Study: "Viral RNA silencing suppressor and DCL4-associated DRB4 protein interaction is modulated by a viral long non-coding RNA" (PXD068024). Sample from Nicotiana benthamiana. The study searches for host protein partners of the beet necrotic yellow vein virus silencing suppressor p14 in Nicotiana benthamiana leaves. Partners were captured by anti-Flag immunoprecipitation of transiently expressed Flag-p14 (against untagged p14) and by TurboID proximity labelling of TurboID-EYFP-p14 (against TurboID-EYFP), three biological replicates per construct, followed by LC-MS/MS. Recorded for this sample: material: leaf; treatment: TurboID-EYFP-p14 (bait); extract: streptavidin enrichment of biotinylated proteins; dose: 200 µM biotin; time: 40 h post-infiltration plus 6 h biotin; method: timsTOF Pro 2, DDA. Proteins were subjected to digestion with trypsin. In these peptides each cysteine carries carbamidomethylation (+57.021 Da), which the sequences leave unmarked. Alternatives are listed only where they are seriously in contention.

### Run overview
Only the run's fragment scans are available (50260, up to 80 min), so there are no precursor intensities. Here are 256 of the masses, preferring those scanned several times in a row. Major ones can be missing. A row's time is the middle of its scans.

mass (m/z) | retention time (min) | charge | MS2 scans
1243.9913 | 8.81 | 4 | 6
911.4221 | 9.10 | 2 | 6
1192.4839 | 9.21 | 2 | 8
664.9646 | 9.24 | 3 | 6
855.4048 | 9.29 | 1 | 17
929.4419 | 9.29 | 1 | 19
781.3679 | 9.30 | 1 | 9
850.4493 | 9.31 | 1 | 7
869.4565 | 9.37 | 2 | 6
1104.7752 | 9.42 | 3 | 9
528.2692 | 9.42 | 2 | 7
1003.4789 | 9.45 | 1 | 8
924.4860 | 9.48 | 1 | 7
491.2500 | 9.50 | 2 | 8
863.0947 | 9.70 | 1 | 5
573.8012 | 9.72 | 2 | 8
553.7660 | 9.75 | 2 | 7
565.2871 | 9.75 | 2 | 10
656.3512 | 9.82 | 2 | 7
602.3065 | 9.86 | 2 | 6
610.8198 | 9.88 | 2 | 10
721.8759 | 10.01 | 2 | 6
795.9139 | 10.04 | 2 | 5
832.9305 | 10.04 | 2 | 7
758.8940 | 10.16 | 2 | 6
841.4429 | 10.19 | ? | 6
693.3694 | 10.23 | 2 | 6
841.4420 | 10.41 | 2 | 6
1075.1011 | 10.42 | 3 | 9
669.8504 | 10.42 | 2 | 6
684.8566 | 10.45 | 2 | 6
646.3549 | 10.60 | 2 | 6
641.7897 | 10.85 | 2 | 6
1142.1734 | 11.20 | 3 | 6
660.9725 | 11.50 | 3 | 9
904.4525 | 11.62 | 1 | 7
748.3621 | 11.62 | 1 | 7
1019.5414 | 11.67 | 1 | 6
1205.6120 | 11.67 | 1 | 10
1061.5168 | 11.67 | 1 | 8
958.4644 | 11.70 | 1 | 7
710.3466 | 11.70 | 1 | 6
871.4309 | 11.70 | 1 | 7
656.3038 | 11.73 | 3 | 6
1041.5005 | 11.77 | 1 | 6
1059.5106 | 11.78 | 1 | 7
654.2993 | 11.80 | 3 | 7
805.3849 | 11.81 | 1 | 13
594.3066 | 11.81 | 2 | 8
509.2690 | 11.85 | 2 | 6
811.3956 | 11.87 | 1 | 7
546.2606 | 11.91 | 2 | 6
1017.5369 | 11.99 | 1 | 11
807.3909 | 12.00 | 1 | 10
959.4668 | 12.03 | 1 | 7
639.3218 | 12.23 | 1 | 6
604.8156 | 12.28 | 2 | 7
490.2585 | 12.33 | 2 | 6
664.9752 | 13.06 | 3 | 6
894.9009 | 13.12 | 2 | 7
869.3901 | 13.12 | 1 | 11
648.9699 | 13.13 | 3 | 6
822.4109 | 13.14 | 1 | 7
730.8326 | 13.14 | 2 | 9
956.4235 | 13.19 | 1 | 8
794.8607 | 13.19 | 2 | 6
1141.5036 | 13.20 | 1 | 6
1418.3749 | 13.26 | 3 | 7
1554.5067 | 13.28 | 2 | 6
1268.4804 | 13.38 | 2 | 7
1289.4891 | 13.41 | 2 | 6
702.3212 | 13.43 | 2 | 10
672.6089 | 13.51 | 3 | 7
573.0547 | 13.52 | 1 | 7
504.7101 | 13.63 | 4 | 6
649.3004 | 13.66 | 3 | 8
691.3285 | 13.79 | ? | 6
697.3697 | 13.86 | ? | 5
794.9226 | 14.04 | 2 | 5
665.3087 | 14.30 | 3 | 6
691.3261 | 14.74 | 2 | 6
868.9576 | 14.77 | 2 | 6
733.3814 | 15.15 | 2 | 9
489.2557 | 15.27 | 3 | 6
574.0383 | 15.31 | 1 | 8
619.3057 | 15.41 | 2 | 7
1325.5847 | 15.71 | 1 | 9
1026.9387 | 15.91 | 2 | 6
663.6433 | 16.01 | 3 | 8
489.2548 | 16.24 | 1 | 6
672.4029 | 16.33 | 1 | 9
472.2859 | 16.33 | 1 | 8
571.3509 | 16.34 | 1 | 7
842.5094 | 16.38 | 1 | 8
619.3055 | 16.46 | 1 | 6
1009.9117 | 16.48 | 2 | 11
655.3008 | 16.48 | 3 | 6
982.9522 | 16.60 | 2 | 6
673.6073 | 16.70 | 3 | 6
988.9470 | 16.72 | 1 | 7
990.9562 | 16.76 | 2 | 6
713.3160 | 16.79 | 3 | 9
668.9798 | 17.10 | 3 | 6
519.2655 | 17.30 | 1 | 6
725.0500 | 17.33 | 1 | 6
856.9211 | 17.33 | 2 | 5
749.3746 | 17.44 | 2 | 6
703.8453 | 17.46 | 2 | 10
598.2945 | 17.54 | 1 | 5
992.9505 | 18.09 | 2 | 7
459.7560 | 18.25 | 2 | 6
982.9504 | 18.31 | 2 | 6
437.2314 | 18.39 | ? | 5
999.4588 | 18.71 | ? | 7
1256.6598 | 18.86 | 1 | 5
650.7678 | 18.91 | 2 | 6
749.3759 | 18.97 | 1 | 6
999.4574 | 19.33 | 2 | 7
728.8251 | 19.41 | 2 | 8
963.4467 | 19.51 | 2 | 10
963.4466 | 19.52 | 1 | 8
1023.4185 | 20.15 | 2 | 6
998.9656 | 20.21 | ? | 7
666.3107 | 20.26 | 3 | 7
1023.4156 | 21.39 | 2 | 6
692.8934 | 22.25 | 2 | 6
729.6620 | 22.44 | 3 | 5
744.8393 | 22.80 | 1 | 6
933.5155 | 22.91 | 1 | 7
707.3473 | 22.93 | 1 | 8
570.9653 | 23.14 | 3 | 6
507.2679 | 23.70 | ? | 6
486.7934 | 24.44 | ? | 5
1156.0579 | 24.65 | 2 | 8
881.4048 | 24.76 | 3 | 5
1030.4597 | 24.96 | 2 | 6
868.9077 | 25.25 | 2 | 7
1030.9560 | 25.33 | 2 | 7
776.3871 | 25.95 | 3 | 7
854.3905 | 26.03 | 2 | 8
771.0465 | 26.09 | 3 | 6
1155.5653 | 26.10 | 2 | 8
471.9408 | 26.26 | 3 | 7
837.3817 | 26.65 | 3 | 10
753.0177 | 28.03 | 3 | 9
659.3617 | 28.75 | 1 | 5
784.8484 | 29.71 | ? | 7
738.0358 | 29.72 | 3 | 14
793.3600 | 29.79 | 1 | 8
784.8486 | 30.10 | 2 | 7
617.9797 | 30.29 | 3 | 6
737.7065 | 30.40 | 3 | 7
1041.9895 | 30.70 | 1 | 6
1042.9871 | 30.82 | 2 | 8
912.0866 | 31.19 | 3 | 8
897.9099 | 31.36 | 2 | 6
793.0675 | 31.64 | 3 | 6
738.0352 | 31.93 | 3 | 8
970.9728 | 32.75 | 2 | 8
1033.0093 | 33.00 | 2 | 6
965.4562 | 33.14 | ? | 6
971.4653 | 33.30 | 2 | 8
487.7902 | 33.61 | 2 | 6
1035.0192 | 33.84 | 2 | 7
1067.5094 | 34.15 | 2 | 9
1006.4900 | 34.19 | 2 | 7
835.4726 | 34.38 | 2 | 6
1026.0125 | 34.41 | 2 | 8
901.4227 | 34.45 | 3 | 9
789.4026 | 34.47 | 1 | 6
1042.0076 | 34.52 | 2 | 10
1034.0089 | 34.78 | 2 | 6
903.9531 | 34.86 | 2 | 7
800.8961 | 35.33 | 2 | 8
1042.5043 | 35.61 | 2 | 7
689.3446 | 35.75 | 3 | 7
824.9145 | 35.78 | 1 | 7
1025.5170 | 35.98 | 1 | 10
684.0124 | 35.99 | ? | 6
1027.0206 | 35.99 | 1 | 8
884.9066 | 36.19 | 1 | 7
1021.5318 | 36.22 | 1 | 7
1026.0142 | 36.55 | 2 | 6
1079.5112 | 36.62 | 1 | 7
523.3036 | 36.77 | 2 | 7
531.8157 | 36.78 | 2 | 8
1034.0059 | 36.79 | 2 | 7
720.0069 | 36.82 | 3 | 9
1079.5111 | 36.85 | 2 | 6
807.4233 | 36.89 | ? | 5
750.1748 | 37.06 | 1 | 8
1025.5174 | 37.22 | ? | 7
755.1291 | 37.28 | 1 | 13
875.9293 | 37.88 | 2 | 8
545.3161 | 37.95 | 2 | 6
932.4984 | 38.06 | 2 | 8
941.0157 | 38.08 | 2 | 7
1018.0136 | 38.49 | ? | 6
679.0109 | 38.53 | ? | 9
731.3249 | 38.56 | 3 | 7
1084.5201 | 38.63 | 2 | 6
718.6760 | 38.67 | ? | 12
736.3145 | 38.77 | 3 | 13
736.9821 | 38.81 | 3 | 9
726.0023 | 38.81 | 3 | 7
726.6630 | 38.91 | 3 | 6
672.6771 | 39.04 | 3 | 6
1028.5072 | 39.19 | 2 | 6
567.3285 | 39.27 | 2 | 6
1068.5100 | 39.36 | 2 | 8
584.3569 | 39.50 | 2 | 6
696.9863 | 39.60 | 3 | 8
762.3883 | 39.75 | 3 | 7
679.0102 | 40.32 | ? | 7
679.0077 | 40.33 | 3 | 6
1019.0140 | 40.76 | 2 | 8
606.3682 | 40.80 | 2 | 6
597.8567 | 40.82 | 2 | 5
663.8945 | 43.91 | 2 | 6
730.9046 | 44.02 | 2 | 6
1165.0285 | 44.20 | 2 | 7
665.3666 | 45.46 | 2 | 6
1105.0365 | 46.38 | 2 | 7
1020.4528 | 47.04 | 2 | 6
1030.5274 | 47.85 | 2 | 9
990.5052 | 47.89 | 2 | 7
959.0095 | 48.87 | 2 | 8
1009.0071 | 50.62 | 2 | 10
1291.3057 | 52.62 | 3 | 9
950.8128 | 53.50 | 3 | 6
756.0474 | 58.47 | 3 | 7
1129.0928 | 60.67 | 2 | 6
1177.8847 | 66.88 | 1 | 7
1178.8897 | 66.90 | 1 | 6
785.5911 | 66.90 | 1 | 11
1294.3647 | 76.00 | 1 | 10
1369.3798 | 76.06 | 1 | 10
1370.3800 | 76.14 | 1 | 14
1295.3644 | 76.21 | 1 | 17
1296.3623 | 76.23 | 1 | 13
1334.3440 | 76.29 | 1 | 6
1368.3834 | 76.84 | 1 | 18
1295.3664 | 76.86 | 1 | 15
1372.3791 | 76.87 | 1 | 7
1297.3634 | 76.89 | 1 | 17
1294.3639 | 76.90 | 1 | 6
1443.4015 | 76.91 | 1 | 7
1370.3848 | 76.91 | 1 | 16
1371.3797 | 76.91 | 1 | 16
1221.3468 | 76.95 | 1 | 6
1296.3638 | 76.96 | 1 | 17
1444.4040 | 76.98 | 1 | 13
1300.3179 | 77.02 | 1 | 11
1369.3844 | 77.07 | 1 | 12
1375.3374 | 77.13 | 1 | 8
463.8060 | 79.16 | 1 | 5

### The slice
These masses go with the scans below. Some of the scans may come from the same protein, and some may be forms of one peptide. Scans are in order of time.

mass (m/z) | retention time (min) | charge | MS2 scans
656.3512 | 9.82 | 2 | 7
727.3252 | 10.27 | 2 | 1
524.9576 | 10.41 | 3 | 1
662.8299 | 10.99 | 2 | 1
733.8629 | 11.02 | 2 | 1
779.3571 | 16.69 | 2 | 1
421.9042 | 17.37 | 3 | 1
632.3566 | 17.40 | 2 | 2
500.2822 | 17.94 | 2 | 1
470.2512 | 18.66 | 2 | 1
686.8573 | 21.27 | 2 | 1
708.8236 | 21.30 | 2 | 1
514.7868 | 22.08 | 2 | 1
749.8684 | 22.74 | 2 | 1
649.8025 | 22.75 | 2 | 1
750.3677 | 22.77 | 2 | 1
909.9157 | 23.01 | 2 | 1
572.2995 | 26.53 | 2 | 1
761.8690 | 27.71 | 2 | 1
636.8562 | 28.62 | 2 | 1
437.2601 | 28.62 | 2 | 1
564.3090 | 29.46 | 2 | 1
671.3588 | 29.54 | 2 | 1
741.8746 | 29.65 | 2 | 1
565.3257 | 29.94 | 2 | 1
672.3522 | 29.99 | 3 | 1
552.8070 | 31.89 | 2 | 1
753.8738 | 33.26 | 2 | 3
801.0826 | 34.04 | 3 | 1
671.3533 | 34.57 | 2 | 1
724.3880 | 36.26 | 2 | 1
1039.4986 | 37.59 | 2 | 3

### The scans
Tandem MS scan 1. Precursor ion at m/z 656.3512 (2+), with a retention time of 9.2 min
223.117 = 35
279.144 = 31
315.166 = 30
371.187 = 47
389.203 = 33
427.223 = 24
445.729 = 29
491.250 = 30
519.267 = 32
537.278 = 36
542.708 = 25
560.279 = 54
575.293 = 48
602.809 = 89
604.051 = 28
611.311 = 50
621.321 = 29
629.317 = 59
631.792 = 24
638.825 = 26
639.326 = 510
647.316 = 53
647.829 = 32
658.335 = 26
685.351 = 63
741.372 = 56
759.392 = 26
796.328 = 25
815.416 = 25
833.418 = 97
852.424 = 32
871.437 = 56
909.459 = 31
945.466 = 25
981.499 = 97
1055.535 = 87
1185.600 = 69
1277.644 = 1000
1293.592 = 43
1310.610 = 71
Peptide: no peptide assigned

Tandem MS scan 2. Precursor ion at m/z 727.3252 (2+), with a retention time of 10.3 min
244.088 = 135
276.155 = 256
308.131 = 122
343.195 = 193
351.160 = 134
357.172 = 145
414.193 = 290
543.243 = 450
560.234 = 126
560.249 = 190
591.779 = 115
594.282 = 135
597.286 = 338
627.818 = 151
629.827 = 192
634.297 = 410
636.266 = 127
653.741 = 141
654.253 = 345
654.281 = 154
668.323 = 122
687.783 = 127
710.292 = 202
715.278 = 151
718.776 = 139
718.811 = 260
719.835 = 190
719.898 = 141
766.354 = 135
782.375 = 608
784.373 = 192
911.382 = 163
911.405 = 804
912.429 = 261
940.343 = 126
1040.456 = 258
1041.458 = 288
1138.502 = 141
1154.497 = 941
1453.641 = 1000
Peptide: GELNEENASAYEK
Estimated confidence: 99%
From: Regulator of nonsense transcripts UPF2 (LOC107766367, A0A1S3XL15, Nicotiana tabacum)
Assigned peaks:
m/z 276.155: y2
m/z 414.193: b4
m/z 543.243: b5
m/z 597.286: y5
m/z 634.297: y11++
m/z 654.281: b6-H2O
m/z 668.323: y6
m/z 718.811: precursor-NH3++
m/z 782.375: y7
m/z 911.405: y8
m/z 1040.456: y9
m/z 1041.458: y9 M+1
m/z 1154.497: y10
m/z 1453.641: precursor

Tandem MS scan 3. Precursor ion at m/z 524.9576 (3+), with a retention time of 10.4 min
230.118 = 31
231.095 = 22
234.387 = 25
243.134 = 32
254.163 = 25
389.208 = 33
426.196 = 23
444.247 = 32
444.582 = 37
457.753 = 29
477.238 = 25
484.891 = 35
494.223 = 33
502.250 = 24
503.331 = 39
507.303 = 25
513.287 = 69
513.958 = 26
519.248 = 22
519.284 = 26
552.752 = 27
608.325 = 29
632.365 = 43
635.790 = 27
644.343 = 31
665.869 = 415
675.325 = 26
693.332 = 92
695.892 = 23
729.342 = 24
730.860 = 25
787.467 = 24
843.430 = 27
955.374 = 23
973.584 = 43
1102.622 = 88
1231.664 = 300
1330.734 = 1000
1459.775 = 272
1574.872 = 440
Peptide: LEVEENKVESIKR
Estimated confidence: 99%
From: Golgin candidate 5 isoform X1 (LOC104227359, A0A1U7WKS5, Nicotiana sylvestris)
Assigned peaks:
m/z 243.134: b2
m/z 444.247: y11+++
m/z 444.582: y11+++ M+1
m/z 503.331: y4
m/z 519.284: precursor-NH3+++
m/z 665.869: y11++
m/z 973.584: y8
m/z 1102.622: y9
m/z 1231.664: y10
m/z 1330.734: y11
m/z 1459.775: y12

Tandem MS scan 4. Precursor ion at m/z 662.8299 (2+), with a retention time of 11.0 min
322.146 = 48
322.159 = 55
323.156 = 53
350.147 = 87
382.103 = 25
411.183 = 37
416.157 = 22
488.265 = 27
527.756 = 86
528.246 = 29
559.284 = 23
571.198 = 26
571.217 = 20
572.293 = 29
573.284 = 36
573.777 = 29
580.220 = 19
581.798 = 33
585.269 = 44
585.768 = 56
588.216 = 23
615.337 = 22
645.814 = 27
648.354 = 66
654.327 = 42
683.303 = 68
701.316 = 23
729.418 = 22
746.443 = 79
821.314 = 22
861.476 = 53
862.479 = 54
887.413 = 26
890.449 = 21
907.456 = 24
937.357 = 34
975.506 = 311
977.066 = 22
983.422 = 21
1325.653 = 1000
Peptide: YWNDQETLKK
Estimated confidence: 90%
From: Ankyrin repeat domain-containing protein 2-like (LOC104245991, A0A1U7YDJ1, Nicotiana sylvestris)
Assigned peaks:
m/z 322.159: a2
m/z 350.147: b2
m/z 416.157: int(WND)
m/z 488.265: y8++
m/z 572.293: y9-H2O++
m/z 654.327: precursor-NH3++
m/z 729.418: y6-NH3
m/z 746.443: y6
m/z 861.476: y7
m/z 862.479: y7 M+1
m/z 937.357: b7
m/z 975.506: y8

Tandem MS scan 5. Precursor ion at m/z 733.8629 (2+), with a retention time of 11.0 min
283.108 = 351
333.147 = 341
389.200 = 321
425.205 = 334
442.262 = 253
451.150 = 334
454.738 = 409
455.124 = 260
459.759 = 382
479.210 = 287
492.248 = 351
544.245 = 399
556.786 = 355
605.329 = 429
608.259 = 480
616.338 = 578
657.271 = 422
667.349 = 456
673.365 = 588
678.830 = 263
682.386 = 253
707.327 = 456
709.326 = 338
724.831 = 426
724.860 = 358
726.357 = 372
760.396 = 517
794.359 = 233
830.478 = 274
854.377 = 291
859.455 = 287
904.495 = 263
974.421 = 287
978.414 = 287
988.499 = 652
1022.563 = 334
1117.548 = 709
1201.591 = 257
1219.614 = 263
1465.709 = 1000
Peptide: FTTEEVSGQNQVK
Estimated confidence: 99%
From: Uncharacterized protein LOC107759207 (LOC107759207, A0AC58RLY2, Nicotiana tabacum)
Assigned peaks:
m/z 479.210: b4
m/z 608.259: b5
m/z 616.338: y5
m/z 673.365: y6
m/z 707.327: b6
m/z 724.860: precursor-H2O++
m/z 760.396: y7
m/z 794.359: b7
m/z 859.455: y8
m/z 988.499: y9
m/z 1117.548: y10
m/z 1201.591: y11-NH3

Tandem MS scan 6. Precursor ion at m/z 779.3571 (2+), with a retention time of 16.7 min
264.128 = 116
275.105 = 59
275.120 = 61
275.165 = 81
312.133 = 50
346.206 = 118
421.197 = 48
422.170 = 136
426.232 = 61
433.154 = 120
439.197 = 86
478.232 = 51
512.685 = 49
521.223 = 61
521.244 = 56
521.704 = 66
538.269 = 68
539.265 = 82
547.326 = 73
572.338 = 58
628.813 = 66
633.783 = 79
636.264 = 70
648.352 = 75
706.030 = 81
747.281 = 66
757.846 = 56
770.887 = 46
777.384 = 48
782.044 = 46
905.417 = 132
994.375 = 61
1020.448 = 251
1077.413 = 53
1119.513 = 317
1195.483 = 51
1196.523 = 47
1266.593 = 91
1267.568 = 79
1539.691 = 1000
Peptide: QYFVDEDDTVAQK
Estimated confidence: 90%
From: ATP-dependent 6-phosphofructokinase (LOC104215743, A0A1U7VPW6, Nicotiana sylvestris)
Assigned peaks:
m/z 275.105: b2-NH3
m/z 346.206: y3
m/z 422.170: b3-NH3
m/z 439.197: b3
m/z 521.244: b4-NH3
m/z 538.269: b4
m/z 636.264: b5-NH3
m/z 905.417: y8
m/z 994.375: b8-H2O
m/z 1020.448: y9
m/z 1119.513: y10
m/z 1195.483: b10-NH3
m/z 1266.593: y11

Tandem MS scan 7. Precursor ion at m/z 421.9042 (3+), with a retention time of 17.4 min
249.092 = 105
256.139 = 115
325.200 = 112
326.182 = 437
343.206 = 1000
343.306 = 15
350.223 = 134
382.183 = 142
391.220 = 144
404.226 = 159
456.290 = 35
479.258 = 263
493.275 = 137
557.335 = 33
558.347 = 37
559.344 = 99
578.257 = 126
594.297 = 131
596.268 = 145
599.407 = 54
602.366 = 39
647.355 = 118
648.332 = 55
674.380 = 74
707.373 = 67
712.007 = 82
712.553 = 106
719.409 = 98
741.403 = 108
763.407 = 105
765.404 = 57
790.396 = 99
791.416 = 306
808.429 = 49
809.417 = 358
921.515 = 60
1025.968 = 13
Peptide: VLHELDTLPAR
Estimated confidence: 99%
From: Glutamate decarboxylase (LOC104229813, A0A1U7X1S0, Nicotiana sylvestris)
Assigned peaks:
m/z 325.200: y3-H2O
m/z 326.182: y3-NH3
m/z 343.206: y3
m/z 350.223: b3
m/z 456.290: y4
m/z 479.258: b4
m/z 493.275: int(LHEL)
m/z 557.335: y5
m/z 707.373: b6
m/z 790.396: b7-H2O
m/z 808.429: b7
m/z 921.515: b8

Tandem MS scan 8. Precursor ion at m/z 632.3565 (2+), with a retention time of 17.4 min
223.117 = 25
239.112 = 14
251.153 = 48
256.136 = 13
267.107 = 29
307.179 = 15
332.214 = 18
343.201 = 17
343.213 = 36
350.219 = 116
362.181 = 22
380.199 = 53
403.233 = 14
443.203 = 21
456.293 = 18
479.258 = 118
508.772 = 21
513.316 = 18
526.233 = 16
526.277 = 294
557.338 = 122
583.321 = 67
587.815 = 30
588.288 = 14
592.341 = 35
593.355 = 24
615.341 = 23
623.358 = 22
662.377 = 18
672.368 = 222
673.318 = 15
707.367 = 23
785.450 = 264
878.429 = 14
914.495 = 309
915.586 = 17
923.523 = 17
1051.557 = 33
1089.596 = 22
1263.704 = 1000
Same neutral mass as scan 7, in a different charge state and at about the same time. Shared peaks include that scan's b3, b4, b6, y3, y4 and y5.
Peptide: VLHELDTLPAR
Estimated confidence: 99%
From: Glutamate decarboxylase (LOC104229813, A0A1U7X1S0, Nicotiana sylvestris)
Assigned peaks:
m/z 239.112: int(HE-CO)
m/z 267.107: int(HE)
m/z 332.214: b3-H2O
m/z 343.213: y3
m/z 350.219: b3
m/z 456.293: y4
m/z 479.258: b4
m/z 526.277: y9++
m/z 557.338: y5
m/z 592.341: b5
m/z 623.358: precursor-H2O++
m/z 672.368: y6
m/z 707.367: b6
m/z 785.450: y7
m/z 914.495: y8
m/z 1051.557: y9
m/z 1089.596: b10
m/z 1263.704: precursor

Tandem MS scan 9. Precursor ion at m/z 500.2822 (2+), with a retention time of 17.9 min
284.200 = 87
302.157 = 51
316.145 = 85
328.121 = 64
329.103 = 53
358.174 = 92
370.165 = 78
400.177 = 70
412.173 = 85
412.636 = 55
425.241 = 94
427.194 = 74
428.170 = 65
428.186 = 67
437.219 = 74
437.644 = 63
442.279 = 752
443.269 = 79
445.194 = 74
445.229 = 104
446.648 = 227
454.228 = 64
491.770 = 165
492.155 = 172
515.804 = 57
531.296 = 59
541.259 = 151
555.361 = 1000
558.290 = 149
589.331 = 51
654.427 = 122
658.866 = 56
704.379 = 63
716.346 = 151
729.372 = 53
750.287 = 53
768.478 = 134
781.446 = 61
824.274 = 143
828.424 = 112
Peptide: SGSNVIPLGR
Estimated confidence: 90%
From: RNA helicase (LOC104220302, A0A1U7W487, Nicotiana sylvestris)
Assigned peaks:
m/z 328.121: b4-H2O
m/z 329.103: b4-NH3
m/z 358.174: int(GSNV)
m/z 427.194: b5-H2O
m/z 428.170: b5-NH3
m/z 442.279: y4
m/z 491.770: precursor-NH3++
m/z 541.259: b6-NH3
m/z 555.361: y5
m/z 558.290: b6
m/z 654.427: y6
m/z 768.478: y7

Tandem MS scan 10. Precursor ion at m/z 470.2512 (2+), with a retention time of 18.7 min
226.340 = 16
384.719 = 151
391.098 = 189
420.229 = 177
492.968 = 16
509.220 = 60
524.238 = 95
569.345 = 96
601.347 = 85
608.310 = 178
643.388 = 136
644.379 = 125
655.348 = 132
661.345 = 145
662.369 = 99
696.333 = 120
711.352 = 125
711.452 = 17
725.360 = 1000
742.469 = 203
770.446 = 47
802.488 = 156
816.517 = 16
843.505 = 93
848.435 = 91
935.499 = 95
Peptide: TLVMYQGK
Estimated confidence: 25%
Not ruled out: another sequence or form (prob. 75%)
From: Uncharacterized protein (LOC107783520, A0A1S3Z705, Nicotiana tabacum), if the peptide is right
Assigned peaks:
m/z 608.310: b5
m/z 725.360: y6

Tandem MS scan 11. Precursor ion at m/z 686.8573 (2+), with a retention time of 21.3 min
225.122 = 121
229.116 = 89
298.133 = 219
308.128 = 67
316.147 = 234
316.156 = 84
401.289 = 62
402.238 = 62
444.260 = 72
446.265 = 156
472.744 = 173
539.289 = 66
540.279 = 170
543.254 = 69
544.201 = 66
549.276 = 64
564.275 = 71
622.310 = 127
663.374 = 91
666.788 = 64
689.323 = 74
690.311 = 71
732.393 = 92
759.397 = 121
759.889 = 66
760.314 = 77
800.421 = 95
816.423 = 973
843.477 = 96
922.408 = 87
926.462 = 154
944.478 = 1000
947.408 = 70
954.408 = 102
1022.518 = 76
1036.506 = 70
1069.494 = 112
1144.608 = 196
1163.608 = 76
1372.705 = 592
Peptide: LDSIQGDDQLIR
Estimated confidence: 99%
From: BAG family molecular chaperone regulator 8, chloroplastic (LOC104210411, A0A1U7UN87, Nicotiana sylvestris)
Assigned peaks:
m/z 229.116: b2
m/z 316.147: b3
m/z 401.289: y3
m/z 472.744: y8++
m/z 539.289: b5-H2O
m/z 759.397: y6
m/z 816.423: y7
m/z 926.462: y8-H2O
m/z 944.478: y8
m/z 954.408: b9-H2O
m/z 1144.608: y10
m/z 1372.705: precursor

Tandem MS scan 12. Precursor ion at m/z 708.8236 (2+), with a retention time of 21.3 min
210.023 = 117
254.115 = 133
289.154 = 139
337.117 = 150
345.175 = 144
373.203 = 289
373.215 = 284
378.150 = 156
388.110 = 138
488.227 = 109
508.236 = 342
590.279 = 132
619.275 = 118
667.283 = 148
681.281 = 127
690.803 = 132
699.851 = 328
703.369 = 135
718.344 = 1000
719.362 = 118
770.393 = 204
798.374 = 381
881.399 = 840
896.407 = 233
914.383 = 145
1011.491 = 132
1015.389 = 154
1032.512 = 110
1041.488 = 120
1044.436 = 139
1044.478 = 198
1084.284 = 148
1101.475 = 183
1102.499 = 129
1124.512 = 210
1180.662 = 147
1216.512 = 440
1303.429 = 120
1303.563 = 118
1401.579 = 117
Peptide: LSDGYYVMDPEK
Estimated confidence: 99%
From: Glutamate decarboxylase (LOC104229813, A0A1U7X1S0, Nicotiana sylvestris)
Assigned peaks:
m/z 373.203: y3
m/z 488.227: y4
m/z 619.275: y5
m/z 681.281: b6-H2O
m/z 718.344: y6
m/z 798.374: b7
m/z 881.399: y7
m/z 1044.436: b9
m/z 1044.478: y8
m/z 1101.475: y9
m/z 1216.512: y10
m/z 1303.563: y11

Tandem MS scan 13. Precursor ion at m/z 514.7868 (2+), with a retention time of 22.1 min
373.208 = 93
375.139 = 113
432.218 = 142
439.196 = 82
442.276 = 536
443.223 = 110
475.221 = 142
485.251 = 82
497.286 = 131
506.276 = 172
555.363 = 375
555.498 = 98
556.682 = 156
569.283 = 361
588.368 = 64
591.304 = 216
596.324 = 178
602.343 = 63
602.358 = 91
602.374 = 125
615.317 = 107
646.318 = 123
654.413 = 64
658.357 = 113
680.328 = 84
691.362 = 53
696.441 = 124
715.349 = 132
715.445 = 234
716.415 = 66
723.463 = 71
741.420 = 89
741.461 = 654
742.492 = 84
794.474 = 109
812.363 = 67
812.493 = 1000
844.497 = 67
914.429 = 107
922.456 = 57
Peptide: SEASVLPGIR
Estimated confidence: 70%
Not ruled out: another sequence or form (prob. 30%)
From: Golgin candidate 5 isoform X1 (LOC104227359, A0A1U7WKS5, Nicotiana sylvestris), if the peptide is right
Assigned peaks:
m/z 442.276: y4
m/z 506.276: precursor-NH3++
m/z 555.363: y5
m/z 569.283: b6-H2O
m/z 723.463: y7-H2O
m/z 741.461: y7
m/z 794.474: y8-H2O
m/z 812.493: y8

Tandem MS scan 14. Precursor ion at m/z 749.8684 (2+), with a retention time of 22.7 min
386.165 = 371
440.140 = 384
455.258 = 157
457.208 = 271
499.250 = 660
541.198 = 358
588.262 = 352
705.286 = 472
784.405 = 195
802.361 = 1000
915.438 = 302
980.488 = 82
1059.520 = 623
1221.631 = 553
Peptide: VVQQEIVDMYM[+15.9949]K
Estimated confidence: 75%
Not ruled out: VVQQEIVDM[+15.9949]YMK (prob. 15%)
From: Uncharacterized protein LOC104238253 (LOC104238253, A0A1U7XMN1, Nicotiana sylvestris)
Assigned peaks under the best match:
m/z 455.258: b4
m/z 457.208: y3
m/z 588.262: y4
m/z 802.361: y6
m/z 915.438: y7
m/z 980.488: y8-CH4SO

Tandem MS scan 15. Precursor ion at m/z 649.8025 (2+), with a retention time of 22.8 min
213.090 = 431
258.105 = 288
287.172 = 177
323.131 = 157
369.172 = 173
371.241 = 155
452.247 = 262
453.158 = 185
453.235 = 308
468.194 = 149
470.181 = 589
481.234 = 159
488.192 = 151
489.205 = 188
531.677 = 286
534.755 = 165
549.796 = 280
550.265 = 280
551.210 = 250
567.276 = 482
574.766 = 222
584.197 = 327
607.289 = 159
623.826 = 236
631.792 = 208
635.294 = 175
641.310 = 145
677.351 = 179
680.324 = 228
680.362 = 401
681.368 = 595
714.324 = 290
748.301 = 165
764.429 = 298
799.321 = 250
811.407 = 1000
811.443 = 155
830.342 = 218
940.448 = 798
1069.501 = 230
Peptide: ETQEMLDFASK
Estimated confidence: 99%
From: ELI3 (B8R6B6, Nicotiana benthamiana)
Assigned peaks:
m/z 213.090: b2-H2O
m/z 287.172: y3-H2O
m/z 452.247: y4
m/z 470.181: b4-H2O
m/z 488.192: b4
m/z 489.205: int(EMLD)
m/z 534.755: y9++
m/z 567.276: y5
m/z 680.362: y6
m/z 714.324: b6-H2O
m/z 811.407: y7
m/z 940.448: y8

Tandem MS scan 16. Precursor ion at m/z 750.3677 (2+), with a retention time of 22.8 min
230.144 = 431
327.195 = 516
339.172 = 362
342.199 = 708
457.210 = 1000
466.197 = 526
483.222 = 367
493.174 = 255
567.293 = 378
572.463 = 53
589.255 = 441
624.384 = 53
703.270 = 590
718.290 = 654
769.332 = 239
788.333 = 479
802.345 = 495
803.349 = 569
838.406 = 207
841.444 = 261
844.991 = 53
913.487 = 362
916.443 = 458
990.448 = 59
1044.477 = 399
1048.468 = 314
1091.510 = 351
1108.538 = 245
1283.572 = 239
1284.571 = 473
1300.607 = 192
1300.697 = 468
Peptide: VVQQEIVDMYM[+15.9949]K isolated at M+1
Estimated confidence: 65%
Not ruled out: VVQQEIVDM[+15.9949]YMK isolated at M+1 (prob. 20%); another sequence or form (prob. 15%)
From: Uncharacterized protein LOC104238253 (LOC104238253, A0A1U7XMN1, Nicotiana sylvestris)
Assigned peaks under the best match:
m/z 342.199: int(EIV)
m/z 457.210: y3
m/z 703.270: y5
m/z 802.345: y6
m/z 803.349: y6 M+1
m/z 1044.477: y8
m/z 1108.538: y9-CH4SO
m/z 1283.572: y10-NH3
m/z 1284.571: y10-NH3 M+1
m/z 1300.607: y10

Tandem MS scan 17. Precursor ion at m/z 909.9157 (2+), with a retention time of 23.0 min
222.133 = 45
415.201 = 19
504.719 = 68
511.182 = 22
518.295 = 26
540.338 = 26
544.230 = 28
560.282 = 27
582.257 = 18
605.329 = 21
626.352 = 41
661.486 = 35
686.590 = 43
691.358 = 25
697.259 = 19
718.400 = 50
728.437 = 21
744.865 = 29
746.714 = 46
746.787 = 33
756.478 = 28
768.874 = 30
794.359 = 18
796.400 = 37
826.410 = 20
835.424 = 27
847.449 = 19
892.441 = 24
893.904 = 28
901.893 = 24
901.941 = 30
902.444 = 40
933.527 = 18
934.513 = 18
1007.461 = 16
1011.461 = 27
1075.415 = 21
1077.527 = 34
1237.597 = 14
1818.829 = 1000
Peptide: DNSQHNEFEISETLR
Estimated confidence: 90%
From: Glutamate decarboxylase (LOC104229813, A0A1U7X1S0, Nicotiana sylvestris)
Assigned peaks:
m/z 518.295: y4
m/z 605.329: y5
m/z 718.400: y6
m/z 847.449: y7
m/z 1237.597: y10
m/z 1818.829: precursor

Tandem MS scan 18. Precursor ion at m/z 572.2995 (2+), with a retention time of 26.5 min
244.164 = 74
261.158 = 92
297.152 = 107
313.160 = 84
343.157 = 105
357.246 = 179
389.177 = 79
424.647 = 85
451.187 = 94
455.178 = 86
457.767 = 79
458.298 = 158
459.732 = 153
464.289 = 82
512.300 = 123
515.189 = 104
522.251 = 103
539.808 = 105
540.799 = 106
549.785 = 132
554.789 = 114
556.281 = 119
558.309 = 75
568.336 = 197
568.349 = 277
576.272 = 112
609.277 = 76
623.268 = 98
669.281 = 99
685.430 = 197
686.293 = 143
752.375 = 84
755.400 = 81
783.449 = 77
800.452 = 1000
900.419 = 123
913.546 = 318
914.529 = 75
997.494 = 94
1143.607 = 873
Peptide: DDLDNLTLPK
Estimated confidence: 99%
From: RNA helicase (LOC104220302, A0A1U7W487, Nicotiana sylvestris)
Assigned peaks:
m/z 244.164: y2
m/z 357.246: y3
m/z 458.298: y4
m/z 669.281: b6-NH3
m/z 685.430: y6
m/z 686.293: b6
m/z 800.452: y7
m/z 900.419: b8
m/z 913.546: y8
m/z 997.494: b9

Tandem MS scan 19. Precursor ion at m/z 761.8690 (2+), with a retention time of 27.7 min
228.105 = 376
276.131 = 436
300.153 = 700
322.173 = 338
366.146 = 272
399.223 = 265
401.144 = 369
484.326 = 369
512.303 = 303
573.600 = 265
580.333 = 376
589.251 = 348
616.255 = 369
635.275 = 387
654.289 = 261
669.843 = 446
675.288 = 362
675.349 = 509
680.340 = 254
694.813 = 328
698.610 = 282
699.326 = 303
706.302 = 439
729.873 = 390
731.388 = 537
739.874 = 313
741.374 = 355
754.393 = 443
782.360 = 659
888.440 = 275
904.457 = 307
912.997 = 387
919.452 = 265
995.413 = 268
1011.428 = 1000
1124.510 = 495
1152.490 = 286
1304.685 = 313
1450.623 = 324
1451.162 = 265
Peptide: VGLELNDFGM[+15.9949]QQR
Estimated confidence: 90%
From: Regulator of nonsense transcripts UPF2 (LOC107766367, A0A1S3XL15, Nicotiana tabacum)
Assigned peaks:
m/z 300.153: int(GLE)
m/z 399.223: b4
m/z 512.303: b5
m/z 741.374: b7
m/z 782.360: y6
m/z 888.440: b8
m/z 1011.428: y8
m/z 1124.510: y9

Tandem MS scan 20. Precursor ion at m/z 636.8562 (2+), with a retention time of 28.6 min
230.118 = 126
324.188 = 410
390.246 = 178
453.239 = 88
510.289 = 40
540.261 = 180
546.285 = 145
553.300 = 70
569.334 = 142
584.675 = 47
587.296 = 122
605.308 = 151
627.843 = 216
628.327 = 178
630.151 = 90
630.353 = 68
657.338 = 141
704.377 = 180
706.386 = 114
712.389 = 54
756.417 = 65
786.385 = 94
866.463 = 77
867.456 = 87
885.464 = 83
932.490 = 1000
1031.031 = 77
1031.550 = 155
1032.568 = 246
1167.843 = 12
Peptide: QIVEVVTDLEK
Estimated confidence: 90%
From: RNA helicase (LOC104220302, A0A1U7W487, Nicotiana sylvestris)
Assigned peaks:
m/z 324.188: b3-NH3
m/z 453.239: b4-NH3
m/z 569.334: b5
m/z 587.296: y5-H2O
m/z 605.308: y5
m/z 627.843: precursor-H2O++
m/z 628.327: precursor-NH3++
m/z 704.377: y6
m/z 866.463: b8-H2O
m/z 867.456: b8-NH3
m/z 932.490: y8
m/z 1031.550: y9

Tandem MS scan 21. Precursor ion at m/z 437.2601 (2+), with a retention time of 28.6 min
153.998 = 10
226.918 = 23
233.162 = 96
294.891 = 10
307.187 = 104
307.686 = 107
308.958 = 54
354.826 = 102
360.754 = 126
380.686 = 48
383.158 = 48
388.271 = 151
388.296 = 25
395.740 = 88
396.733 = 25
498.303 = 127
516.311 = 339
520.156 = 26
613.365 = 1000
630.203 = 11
Peptide: unassigned

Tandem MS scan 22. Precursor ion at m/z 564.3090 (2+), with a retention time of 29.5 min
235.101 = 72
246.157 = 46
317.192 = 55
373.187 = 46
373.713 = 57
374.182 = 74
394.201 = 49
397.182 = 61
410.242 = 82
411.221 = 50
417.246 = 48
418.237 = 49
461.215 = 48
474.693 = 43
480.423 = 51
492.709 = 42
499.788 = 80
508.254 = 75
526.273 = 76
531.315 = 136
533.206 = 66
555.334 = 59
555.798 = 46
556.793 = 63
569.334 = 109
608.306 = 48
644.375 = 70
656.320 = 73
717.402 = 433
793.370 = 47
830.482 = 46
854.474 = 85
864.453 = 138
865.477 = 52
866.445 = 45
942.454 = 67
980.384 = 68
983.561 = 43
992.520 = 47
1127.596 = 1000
Peptide: EPAIWITAAR
Estimated confidence: 99%
From: Protein STABILIZED1-like isoform X1 (LOC104243879, A0A1U7XZP6, Nicotiana sylvestris)
Assigned peaks:
m/z 246.157: y2
m/z 317.192: y3
m/z 411.221: b4
m/z 418.237: y4
m/z 499.788: y9++
m/z 531.315: y5
m/z 555.798: precursor-NH3++
m/z 717.402: y6
m/z 830.482: y7
m/z 864.453: b8-H2O

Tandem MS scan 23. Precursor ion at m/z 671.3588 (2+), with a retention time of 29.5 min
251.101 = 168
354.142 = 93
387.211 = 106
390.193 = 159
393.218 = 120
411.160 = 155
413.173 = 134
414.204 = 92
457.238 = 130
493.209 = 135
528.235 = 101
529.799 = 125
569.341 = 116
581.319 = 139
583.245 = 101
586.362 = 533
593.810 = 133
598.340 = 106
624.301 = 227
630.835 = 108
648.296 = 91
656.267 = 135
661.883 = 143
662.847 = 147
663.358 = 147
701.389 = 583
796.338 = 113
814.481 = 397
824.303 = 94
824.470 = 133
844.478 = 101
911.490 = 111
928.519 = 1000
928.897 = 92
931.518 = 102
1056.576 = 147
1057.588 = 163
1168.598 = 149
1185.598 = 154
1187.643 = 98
Peptide: GVEGANLDGLLQR
Estimated confidence: 90%
From: Regulator of nonsense transcripts UPF2 (LOC107766367, A0A1S3XL15, Nicotiana tabacum)
Assigned peaks:
m/z 414.204: b5
m/z 528.235: b6
m/z 569.341: y5-NH3
m/z 586.362: y5
m/z 624.301: b7-NH3
m/z 662.847: precursor-NH3++
m/z 701.389: y6
m/z 796.338: b9-NH3
m/z 814.481: y7
m/z 911.490: y8-NH3
m/z 928.519: y8
m/z 1056.576: y10
m/z 1057.588: y10 M+1
m/z 1168.598: y11-NH3

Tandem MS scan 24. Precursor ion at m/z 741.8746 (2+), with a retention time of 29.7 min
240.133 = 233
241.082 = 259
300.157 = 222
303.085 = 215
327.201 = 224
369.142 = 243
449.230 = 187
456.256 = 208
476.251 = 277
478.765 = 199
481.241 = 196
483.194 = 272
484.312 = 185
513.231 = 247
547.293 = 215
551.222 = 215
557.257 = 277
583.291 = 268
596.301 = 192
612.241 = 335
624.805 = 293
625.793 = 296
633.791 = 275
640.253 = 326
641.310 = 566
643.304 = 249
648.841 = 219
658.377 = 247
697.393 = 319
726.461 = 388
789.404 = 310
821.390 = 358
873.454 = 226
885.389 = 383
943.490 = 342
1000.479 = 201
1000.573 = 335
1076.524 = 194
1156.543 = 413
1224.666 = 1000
Peptide: VVQQEIVDMYMK
Estimated confidence: 60%
Not ruled out: another sequence or form (prob. 40%)
From: Uncharacterized protein LOC104238253 (LOC104238253, A0A1U7XMN1, Nicotiana sylvestris), if the peptide is right
Assigned peaks:
m/z 327.201: b3
m/z 633.791: y10-H2O++
m/z 697.393: b6
m/z 1156.543: y9

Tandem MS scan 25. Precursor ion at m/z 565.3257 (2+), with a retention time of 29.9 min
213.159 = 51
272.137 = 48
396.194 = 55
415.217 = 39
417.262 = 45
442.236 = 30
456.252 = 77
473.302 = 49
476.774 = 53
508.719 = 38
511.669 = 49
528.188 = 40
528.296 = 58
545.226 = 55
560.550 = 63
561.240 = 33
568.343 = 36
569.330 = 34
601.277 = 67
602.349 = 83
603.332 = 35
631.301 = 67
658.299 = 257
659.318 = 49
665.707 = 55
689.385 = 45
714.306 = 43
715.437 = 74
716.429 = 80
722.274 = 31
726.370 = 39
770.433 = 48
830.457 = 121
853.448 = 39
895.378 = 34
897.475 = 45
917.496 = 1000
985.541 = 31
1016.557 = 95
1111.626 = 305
Peptide: LVSDIENVLK
Estimated confidence: 99%
From: a variant or close relative of Glutamate decarboxylase (LOC104229813, A0A1U7X1S0, Nicotiana sylvestris)
Assigned peaks:
m/z 213.159: b2
m/z 415.217: b4
m/z 473.302: y4
m/z 528.296: b5
m/z 602.349: y5
m/z 715.437: y6
m/z 830.457: y7
m/z 917.496: y8
m/z 1016.557: y9

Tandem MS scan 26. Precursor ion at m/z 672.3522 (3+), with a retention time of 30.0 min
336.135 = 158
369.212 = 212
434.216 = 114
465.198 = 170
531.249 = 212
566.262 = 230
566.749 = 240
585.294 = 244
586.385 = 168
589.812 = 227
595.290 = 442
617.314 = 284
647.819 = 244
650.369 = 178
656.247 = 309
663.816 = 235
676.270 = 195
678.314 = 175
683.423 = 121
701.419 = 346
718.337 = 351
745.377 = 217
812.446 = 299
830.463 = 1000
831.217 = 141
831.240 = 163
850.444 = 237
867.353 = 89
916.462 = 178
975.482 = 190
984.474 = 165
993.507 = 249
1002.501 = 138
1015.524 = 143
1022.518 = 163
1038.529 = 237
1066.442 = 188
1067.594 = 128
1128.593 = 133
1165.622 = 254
Peptide: AISAAHVEATSFEN[+0.9840]GIGLVK
Estimated confidence: 85%
Not ruled out: another sequence or form (prob. 15%)
From: ATP-dependent 6-phosphofructokinase (LOC104215743, A0A1U7VPW6, Nicotiana sylvestris)
Assigned peaks:
m/z 465.198: int(TSFE)
m/z 586.385: y6
m/z 650.369: b7
m/z 701.419: y7
m/z 812.446: y8-H2O
m/z 830.463: y8
m/z 850.444: b9
m/z 1038.529: b11
m/z 1165.622: y11

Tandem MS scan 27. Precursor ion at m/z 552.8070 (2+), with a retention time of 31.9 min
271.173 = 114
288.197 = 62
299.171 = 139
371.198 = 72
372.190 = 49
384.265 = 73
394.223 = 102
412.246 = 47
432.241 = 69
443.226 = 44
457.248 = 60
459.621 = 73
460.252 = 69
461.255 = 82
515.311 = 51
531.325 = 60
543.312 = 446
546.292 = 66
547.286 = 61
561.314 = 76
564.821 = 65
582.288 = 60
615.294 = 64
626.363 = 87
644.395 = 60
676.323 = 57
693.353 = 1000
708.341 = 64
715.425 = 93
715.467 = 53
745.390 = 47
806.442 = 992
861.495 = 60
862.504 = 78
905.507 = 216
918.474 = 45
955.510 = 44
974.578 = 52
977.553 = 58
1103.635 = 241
Peptide: GAAVIFEEIR
Estimated confidence: 90%
From: ATP-dependent 6-phosphofructokinase (LOC104215743, A0A1U7VPW6, Nicotiana sylvestris)
Assigned peaks:
m/z 271.173: y2-NH3
m/z 299.171: b4
m/z 546.292: y4
m/z 676.323: y5-NH3
m/z 693.353: y5
m/z 806.442: y6
m/z 905.507: y7

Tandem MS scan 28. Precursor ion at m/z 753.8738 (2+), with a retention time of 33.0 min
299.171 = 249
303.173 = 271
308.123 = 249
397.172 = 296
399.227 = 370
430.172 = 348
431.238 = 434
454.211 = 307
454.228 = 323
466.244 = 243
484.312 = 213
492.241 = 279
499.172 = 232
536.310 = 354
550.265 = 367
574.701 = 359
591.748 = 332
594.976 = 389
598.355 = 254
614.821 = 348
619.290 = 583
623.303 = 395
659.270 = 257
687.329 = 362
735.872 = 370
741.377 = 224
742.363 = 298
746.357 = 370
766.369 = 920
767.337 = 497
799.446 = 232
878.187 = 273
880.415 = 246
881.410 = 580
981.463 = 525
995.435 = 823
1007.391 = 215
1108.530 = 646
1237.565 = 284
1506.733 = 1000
Relative to scan 19, the neutral mass is about 15.99 Da lighter. The peaks in common include scan 19's b4 and b7. Moved by the same mass: that scan's y6 to 766.369, y8 to 995.435, y9 to 1108.530.
Peptide: VGLELNDFGMQQR
Estimated confidence: 99%
From: Regulator of nonsense transcripts UPF2 (LOC107766367, A0A1S3XL15, Nicotiana tabacum)
Assigned peaks:
m/z 303.173: y2
m/z 399.227: b4
m/z 431.238: y3
m/z 619.290: y5
m/z 741.377: b7
m/z 766.369: y6
m/z 881.410: y7
m/z 995.435: y8
m/z 1108.530: y9
m/z 1237.565: y10
m/z 1506.733: precursor

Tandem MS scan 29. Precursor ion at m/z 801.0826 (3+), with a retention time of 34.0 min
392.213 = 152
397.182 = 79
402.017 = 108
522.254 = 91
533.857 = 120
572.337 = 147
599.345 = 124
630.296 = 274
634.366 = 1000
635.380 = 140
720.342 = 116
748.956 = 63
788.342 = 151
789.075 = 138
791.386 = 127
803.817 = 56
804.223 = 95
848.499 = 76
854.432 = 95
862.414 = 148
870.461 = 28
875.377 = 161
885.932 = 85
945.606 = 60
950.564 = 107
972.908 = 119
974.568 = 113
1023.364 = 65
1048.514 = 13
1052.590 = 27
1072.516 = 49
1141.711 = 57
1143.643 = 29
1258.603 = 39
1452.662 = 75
Peptide: SADHLPPAPWDAPPTTLPPPPAR
Estimated confidence: 60%
Not ruled out: another sequence or form (prob. 40%)
From: TOM1-like protein 2 (A0A1P8SF07, Nicotiana benthamiana), if the peptide is right
Assigned peaks:
m/z 572.337: y11++
m/z 599.345: y12-NH3++
m/z 634.366: y6
m/z 848.499: y8
m/z 1072.516: b10
m/z 1143.643: y11
m/z 1258.603: b12
m/z 1452.662: b14

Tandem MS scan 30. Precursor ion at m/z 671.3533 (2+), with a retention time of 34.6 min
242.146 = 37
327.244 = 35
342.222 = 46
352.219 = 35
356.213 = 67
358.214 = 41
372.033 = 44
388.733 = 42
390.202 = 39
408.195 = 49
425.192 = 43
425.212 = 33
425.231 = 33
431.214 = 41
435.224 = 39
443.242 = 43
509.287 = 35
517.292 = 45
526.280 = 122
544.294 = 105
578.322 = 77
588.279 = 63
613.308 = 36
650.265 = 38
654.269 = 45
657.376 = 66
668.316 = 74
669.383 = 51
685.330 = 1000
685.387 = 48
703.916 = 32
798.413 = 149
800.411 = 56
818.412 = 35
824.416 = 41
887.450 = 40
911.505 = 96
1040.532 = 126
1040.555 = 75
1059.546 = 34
Peptide: TSLELLPYYSR
Estimated confidence: 99%
From: Regulator of nonsense transcripts UPF2 (LOC107766367, A0A1S3XL15, Nicotiana tabacum)
Assigned peaks:
m/z 408.195: y3-NH3
m/z 425.212: y3
m/z 431.214: b4
m/z 526.280: b5-H2O
m/z 544.294: b5
m/z 588.279: y4
m/z 657.376: b6
m/z 668.316: y5-NH3
m/z 685.330: y5
m/z 798.413: y6
m/z 911.505: y7
m/z 1040.532: y8

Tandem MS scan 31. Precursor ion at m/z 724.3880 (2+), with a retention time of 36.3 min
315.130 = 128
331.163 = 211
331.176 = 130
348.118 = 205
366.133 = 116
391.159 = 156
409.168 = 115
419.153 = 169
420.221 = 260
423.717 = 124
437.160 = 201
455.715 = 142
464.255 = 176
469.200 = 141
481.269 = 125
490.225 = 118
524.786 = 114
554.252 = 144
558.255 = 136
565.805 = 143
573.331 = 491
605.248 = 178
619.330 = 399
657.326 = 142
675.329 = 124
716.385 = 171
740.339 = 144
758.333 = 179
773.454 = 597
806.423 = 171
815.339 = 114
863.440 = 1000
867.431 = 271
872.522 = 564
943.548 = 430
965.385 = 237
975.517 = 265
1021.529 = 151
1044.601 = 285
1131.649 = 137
Peptide: SSAASTAVSIVDAIR
Estimated confidence: 90%
From: Malate dehydrogenase [NADP], chloroplastic (LOC104222455, A0A1U7WCP6, Nicotiana sylvestris)
Assigned peaks:
m/z 331.163: int(AAST)
m/z 558.255: b7-H2O
m/z 573.331: y5
m/z 657.326: b8-H2O
m/z 675.329: b8
m/z 773.454: y7
m/z 872.522: y8
m/z 943.548: y9
m/z 1044.601: y10
m/z 1131.649: y11

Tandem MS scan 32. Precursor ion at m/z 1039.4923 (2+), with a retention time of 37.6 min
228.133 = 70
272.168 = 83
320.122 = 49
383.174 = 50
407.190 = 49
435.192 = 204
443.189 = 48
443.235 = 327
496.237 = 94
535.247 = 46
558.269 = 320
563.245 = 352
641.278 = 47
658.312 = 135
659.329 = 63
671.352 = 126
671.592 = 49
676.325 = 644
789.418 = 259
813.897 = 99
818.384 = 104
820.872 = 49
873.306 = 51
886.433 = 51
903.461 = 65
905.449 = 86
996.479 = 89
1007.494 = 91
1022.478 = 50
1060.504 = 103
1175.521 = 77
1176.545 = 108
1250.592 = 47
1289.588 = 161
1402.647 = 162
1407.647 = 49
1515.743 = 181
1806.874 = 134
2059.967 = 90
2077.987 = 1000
Peptide: EAAYQIINDELM[+15.9949]LDGNPR
Estimated confidence: 99%
From: Glutamate decarboxylase (LOC104229813, A0A1U7X1S0, Nicotiana sylvestris)
Assigned peaks:
m/z 228.133: int(IN)
m/z 272.168: y2
m/z 407.190: a4
m/z 435.192: b4
m/z 443.235: y4
m/z 558.269: y5
m/z 563.245: b5
m/z 658.312: b6-H2O
m/z 671.352: y6
m/z 676.325: b6
m/z 789.418: b7
m/z 813.897: y14-NH3++
m/z 818.384: y7
m/z 886.433: b8-NH3
m/z 903.461: b8
m/z 1007.494: precursor-CH4SO++
m/z 1060.504: y9
m/z 1175.521: y10
m/z 1289.588: y11
m/z 1402.647: y12
m/z 1407.647: b12
m/z 1515.743: y13
m/z 1806.874: y15
m/z 2077.987: precursor

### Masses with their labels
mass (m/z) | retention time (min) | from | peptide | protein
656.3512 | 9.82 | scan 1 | unknown | -
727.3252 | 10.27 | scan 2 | GELNEENASAYEK | Regulator of nonsense transcripts UPF2 (A0A1S3XL15)
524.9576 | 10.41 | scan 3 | LEVEENKVESIKR | Golgin candidate 5 isoform X1 (A0A1U7WKS5)
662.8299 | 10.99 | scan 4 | YWNDQETLKK | Ankyrin repeat domain-containing protein 2-like (A0A1U7YDJ1)
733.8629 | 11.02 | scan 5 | FTTEEVSGQNQVK | Uncharacterized protein LOC107759207 (A0AC58RLY2)
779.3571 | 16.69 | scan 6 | QYFVDEDDTVAQK | ATP-dependent 6-phosphofructokinase (A0A1U7VPW6)
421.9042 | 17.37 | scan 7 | VLHELDTLPAR | Glutamate decarboxylase (A0A1U7X1S0)
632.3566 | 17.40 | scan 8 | VLHELDTLPAR | Glutamate decarboxylase (A0A1U7X1S0)
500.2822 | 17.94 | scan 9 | SGSNVIPLGR | RNA helicase (A0A1U7W487)
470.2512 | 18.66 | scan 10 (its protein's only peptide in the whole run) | TLVMYQGK (only a guess) | Uncharacterized protein (A0A1S3Z705), if the peptide is right (rests on one peptide)
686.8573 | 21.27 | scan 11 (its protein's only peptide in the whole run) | LDSIQGDDQLIR | BAG family molecular chaperone regulator 8, chloroplastic (A0A1U7UN87) (rests on one peptide)
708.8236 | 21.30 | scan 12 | LSDGYYVMDPEK | Glutamate decarboxylase (A0A1U7X1S0)
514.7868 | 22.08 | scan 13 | SEASVLPGIR (uncertain) | Golgin candidate 5 isoform X1 (A0A1U7WKS5), if the peptide is right
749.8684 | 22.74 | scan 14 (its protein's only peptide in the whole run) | VVQQEIVDMYM[+15.9949]K (site uncertain) | Uncharacterized protein LOC104238253 (A0A1U7XMN1) (rests on one peptide)
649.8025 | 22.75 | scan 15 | ETQEMLDFASK | ELI3 (B8R6B6)
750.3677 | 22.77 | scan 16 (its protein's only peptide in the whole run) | VVQQEIVDMYM[+15.9949]K isolated at M+1 (site uncertain) | Uncharacterized protein LOC104238253 (A0A1U7XMN1) (rests on one peptide)
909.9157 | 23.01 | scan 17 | DNSQHNEFEISETLR | Glutamate decarboxylase (A0A1U7X1S0)
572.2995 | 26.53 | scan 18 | DDLDNLTLPK | RNA helicase (A0A1U7W487)
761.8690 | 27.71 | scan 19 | VGLELNDFGM[+15.9949]QQR | Regulator of nonsense transcripts UPF2 (A0A1S3XL15)
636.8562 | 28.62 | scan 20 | QIVEVVTDLEK | RNA helicase (A0A1U7W487)
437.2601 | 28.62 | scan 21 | unknown | -
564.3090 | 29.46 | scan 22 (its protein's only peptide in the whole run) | EPAIWITAAR | Protein STABILIZED1-like isoform X1 (A0A1U7XZP6) (rests on one peptide)
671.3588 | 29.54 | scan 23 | GVEGANLDGLLQR | Regulator of nonsense transcripts UPF2 (A0A1S3XL15)
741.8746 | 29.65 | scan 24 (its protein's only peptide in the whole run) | VVQQEIVDMYMK (uncertain) | Uncharacterized protein LOC104238253 (A0A1U7XMN1), if the peptide is right (rests on one peptide)
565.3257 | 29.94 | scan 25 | LVSDIENVLK | a variant or close relative of Glutamate decarboxylase (A0A1U7X1S0)
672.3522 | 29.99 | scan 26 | AISAAHVEATSFEN[+0.9840]GIGLVK | ATP-dependent 6-phosphofructokinase (A0A1U7VPW6)
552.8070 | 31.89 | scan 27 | GAAVIFEEIR | ATP-dependent 6-phosphofructokinase (A0A1U7VPW6)
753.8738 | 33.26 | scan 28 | VGLELNDFGMQQR | Regulator of nonsense transcripts UPF2 (A0A1S3XL15)
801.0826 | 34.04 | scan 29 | SADHLPPAPWDAPPTTLPPPPAR (uncertain) | TOM1-like protein 2 (A0A1P8SF07), if the peptide is right
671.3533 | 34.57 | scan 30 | TSLELLPYYSR | Regulator of nonsense transcripts UPF2 (A0A1S3XL15)
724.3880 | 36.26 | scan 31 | SSAASTAVSIVDAIR | Malate dehydrogenase [NADP], chloroplastic (A0A1U7WCP6)
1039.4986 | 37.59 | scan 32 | EAAYQIINDELM[+15.9949]LDGNPR | Glutamate decarboxylase (A0A1U7X1S0)

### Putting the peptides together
- Scans 2, 19, 23, 28 and 30: 4 peptides of Regulator of nonsense transcripts UPF2 (LOC107766367, A0A1S3XL15, Nicotiana tabacum). These scans cover residues 285-297, 473-485, 524-534 and 763-775 of its 1193 residues.
- Scans 6, 26 and 27: 3 peptides of ATP-dependent 6-phosphofructokinase (LOC104215743, A0A1U7VPW6, Nicotiana sylvestris). These scans cover residues 78-90, 222-231 and 269-288 of its 515 residues.
- Scans 7, 8, 12, 17, 25 and 32: 5 peptides of Glutamate decarboxylase (LOC104229813, A0A1U7X1S0, Nicotiana sylvestris) or of its close relatives.
- Scans 9, 18 and 20: 3 peptides of RNA helicase (LOC104220302, A0A1U7W487, Nicotiana sylvestris). These scans cover residues 171-180, 449-459 and 634-643 of its 646 residues.